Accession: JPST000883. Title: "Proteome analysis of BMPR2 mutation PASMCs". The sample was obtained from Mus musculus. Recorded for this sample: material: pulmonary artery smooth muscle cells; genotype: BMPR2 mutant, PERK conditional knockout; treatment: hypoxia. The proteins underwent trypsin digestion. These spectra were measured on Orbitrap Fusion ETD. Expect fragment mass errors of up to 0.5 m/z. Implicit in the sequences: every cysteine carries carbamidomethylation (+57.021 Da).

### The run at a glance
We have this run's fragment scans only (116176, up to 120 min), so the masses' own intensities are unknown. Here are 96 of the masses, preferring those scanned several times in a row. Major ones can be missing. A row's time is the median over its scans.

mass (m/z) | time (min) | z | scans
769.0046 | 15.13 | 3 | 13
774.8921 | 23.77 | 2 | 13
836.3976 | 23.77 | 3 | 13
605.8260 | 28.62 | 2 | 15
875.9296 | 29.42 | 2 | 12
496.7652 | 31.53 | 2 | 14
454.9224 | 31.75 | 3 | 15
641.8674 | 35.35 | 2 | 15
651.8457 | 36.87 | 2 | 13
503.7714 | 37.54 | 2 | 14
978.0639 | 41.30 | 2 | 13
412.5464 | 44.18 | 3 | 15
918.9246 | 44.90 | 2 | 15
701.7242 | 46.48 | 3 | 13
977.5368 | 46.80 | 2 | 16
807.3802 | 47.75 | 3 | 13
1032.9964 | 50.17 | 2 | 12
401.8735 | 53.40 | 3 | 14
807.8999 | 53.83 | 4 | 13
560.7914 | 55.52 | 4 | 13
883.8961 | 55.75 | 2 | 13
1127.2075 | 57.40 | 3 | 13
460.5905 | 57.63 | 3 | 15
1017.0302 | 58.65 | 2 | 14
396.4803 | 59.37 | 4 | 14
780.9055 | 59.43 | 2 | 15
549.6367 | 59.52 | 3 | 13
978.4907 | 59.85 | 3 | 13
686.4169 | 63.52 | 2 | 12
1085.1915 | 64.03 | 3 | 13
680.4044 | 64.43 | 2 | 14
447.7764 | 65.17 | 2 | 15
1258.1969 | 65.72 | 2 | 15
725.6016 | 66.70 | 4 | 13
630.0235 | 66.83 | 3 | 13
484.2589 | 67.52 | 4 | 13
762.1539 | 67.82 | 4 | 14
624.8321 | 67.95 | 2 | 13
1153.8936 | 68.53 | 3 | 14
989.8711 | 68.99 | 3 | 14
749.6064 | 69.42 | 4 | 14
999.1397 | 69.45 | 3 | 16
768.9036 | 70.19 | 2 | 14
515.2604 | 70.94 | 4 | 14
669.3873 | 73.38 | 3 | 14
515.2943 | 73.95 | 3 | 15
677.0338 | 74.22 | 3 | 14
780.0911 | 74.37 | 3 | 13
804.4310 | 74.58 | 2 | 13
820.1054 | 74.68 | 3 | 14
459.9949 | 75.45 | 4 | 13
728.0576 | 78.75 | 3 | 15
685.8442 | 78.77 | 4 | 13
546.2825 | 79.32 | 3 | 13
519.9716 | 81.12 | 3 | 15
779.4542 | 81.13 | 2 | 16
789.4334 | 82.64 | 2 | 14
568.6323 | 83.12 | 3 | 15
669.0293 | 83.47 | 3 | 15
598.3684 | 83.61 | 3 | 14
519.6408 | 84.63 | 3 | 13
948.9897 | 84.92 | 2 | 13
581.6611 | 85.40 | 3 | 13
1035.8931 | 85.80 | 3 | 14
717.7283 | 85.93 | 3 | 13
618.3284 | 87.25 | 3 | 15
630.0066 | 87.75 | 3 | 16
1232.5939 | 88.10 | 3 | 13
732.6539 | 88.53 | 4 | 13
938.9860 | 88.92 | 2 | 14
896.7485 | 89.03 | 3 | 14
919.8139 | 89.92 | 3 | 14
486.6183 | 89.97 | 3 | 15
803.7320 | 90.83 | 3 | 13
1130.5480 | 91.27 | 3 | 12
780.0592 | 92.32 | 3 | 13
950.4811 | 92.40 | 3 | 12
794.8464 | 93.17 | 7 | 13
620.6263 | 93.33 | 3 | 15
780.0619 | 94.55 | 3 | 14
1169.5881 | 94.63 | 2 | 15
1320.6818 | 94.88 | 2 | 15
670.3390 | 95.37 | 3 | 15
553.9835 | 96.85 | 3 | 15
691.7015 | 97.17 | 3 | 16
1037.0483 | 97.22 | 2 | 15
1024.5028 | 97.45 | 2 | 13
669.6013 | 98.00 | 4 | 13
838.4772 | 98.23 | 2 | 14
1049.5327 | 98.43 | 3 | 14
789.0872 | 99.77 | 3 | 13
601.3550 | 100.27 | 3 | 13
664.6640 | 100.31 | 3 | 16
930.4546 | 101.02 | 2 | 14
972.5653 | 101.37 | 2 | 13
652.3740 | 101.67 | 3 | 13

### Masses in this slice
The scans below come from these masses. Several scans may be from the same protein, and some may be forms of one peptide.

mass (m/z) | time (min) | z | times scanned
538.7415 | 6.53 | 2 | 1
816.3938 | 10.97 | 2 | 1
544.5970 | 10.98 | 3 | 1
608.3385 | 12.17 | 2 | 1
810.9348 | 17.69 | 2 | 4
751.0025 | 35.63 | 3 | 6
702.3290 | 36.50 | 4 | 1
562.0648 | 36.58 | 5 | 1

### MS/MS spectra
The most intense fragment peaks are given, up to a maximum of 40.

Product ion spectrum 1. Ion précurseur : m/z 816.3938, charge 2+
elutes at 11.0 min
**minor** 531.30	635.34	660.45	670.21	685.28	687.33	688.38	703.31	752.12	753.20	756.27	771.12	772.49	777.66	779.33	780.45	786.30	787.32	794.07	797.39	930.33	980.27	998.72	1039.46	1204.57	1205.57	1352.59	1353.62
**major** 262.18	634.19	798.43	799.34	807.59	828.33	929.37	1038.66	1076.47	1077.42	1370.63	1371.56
First choice: EAVQKFTGHGAEDSR
Certainty: 0.99
From: Serum amyloid A-3 protein (Saa3, P04918)
Matched peaks: 807.59: parent-H2O^2; 1370.63: b13; 1076.47: y10; 929.37: y9; 1371.56: b13 iso1; 828.33: y8; 1077.42: y10 iso1; 262.18: y2; 634.19: y6; 930.33: y9 iso1; 1352.59: b13-H2O; 752.12: y14^2; 703.31: b6; 787.32: b7-NH3; 786.30: b7-H2O; 685.28: b6-H2O; 1204.57: y11; 635.34: y6 iso1

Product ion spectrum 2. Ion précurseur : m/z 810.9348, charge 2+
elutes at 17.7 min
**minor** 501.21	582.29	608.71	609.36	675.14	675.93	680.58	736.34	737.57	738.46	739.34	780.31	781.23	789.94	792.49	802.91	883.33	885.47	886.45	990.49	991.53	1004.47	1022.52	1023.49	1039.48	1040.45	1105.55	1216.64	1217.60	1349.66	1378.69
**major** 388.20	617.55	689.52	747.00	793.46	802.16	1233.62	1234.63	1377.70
First choice: SGKDPNHFRPAGLPK
Certainty: 0.99
From: Serum amyloid A-3 protein (Saa3, P04918)
Matched peaks: 617.55: y11^2; 1233.62: y11; 1234.63: y11 iso1; 802.16: parent-H2O^2; 689.52: b13^2; 388.20: b4; 1377.70: b13; 738.46: y7; 1378.69: b13 iso1; 675.14: y12^2; 885.47: y8; 1039.48: b9; 1022.52: y9; 582.29: y6; 1216.64: y11-NH3; 736.34: b7; 802.91: parent-NH3^2; 883.33: b8; 1004.47: y9-H2O; 739.34: y7 iso1; 886.45: y8 iso1; 1349.66: a13; 1040.45: b9 iso1; 1023.49: y9 iso1; 1217.60: y11-NH3 iso1

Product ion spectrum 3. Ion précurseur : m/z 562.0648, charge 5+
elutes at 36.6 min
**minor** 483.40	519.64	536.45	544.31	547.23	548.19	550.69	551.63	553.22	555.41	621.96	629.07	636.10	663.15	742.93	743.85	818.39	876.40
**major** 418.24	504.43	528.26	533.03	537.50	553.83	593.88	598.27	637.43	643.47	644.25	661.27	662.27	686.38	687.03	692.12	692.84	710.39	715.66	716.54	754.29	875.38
First choice: EAVQKFTGHGAEDSRADQFANEWGR
Certainty: 0.90
From: Serum amyloid A-3 protein (Saa3, P04918)
Matched peaks: 661.27: y5; 504.43: y8^2; 418.24: y3; 528.26: b10^2 or a5; 547.23: y4

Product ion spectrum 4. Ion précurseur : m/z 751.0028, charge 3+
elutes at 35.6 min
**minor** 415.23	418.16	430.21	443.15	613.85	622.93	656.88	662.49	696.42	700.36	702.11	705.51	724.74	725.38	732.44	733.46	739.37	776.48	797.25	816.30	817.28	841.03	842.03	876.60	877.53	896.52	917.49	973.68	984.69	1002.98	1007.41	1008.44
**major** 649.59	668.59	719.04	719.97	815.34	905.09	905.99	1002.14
First choice: FTGHGAEDSRADQFANEWGR
Certainty: 0.99
From: Serum amyloid A-3 protein (Saa3, P04918)
Matched peaks: 719.04: y12^2; 905.09: y16^2; 649.59: y17^3; 815.34: b8; 1002.14: y18^2; 876.60: y15^2; 1007.41: y8; 622.93: b12^2; 816.30: b8 iso1; 702.11: y19^3; 1008.44: y8 iso1; 797.25: b8-H2O; 841.03: y14^2; 917.49: b17^2; 776.48: y13^2; 732.44: y6; 418.16: y3; 973.68: y17^2; 443.15: b4; 700.36: b7

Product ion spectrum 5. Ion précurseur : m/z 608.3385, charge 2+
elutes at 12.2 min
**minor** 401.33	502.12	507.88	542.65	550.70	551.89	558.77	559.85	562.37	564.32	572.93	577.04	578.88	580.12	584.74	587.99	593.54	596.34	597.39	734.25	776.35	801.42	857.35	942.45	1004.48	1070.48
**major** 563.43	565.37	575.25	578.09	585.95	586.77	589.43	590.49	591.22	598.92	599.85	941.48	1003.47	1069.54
First choice: VISDAREAVQK
Certainty: 0.99
From: Serum amyloid A-3 protein (Saa3, P04918)
Matched peaks: 598.92: parent-H2O^2; 941.48: b9; 1003.47: y9; 1069.54: b10; 558.77: y10^2; 1070.48: b10 iso1; 942.45: b9 iso1; 401.33: y7^2; 801.42: y7; 1004.48: y9 iso1

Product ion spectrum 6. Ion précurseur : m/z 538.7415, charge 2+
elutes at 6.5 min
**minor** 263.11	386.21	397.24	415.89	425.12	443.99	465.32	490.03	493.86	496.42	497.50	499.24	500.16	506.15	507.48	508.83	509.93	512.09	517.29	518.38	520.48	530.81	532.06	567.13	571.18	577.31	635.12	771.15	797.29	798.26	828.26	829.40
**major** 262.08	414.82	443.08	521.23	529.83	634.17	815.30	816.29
Relative to scan 1, the neutral mass is about 555.30 Da lighter. Recurring here: that scan's y2, y6 and y8. Shifted by that mass: scan 1's b13 to 815.30 (b8 here).
First choice: FTGHGAEDSR
Certainty: 0.99
From: Serum amyloid A-3 protein (Saa3, P04918)
Matched peaks: 815.30: b8; 262.08: y2; 529.83: parent-H2O^2; 816.29: b8 iso1; 634.17: y6; 414.82: y8^2; 443.08: b4; 828.26: y8; 465.32: y9^2; 386.21: y7^2; 797.29: b8-H2O; 635.12: y6 iso1; 577.31: y5; 500.16: b5; 798.26: b8-H2O iso1; 425.12: b4-H2O; 443.99: b4 iso1; 829.40: y8 iso1; 571.18: b6; 506.15: y4

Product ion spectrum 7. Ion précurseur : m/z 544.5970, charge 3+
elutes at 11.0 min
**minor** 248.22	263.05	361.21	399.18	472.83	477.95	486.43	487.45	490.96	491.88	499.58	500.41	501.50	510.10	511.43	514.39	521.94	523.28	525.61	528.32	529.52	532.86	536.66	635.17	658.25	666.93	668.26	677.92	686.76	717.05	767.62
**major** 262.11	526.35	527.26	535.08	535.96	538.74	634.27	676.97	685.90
First choice: EAVQKFTGHGAEDSR
Certainty: 0.90
From: Serum amyloid A-3 protein (Saa3, P04918)
Matched peaks: 685.90: b13^2; 676.97: b13-H2O^2; 262.11: y2; 634.27: y6; 666.93: y12^2; 635.17: y6 iso1; 490.96: b9-H2O^2

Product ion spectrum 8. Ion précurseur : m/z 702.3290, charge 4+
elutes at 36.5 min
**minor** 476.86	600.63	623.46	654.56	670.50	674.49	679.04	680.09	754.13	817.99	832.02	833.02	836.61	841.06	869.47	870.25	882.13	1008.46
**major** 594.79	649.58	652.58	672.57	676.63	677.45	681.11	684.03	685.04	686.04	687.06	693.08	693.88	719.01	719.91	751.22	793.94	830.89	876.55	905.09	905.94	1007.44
Against scan 4, the neutral mass is about 555.30 Da heavier. Shared peaks include that scan's y8, y12^2, y14^2, y15^2, y16^2 and y17^3.
First choice: EAVQKFTGHGAEDSRADQFANEWGR
Certainty: 0.90
From: Serum amyloid A-3 protein (Saa3, P04918)
Matched peaks: 719.01: y12^2; 905.09: y16^2; 686.04: b13^2; 751.22: y20^3; 793.94: y21^3; 649.58: y17^3; 1007.44: y8; 876.55: y15^2; 836.61: y22^3; 841.06: y14^2; 1008.46: y8 iso1

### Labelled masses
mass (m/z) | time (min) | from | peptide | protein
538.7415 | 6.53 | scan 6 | FTGHGAEDSR | Saa3
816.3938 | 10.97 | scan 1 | EAVQKFTGHGAEDSR | Saa3
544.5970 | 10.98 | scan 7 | EAVQKFTGHGAEDSR | Saa3
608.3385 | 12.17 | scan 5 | VISDAREAVQK | Saa3
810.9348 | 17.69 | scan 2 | SGKDPNHFRPAGLPK | Saa3
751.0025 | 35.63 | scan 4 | FTGHGAEDSRADQFANEWGR | Saa3
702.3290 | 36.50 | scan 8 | EAVQKFTGHGAEDSRADQFANEWGR | Saa3
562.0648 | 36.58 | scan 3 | EAVQKFTGHGAEDSRADQFANEWGR | Saa3

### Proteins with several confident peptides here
- Scans 1, 2, 3, 4, 5, 6, 7 and 8: 6 peptides of Serum amyloid A-3 protein (Saa3, P04918). These scans cover residues 75-120 of its 122 residues.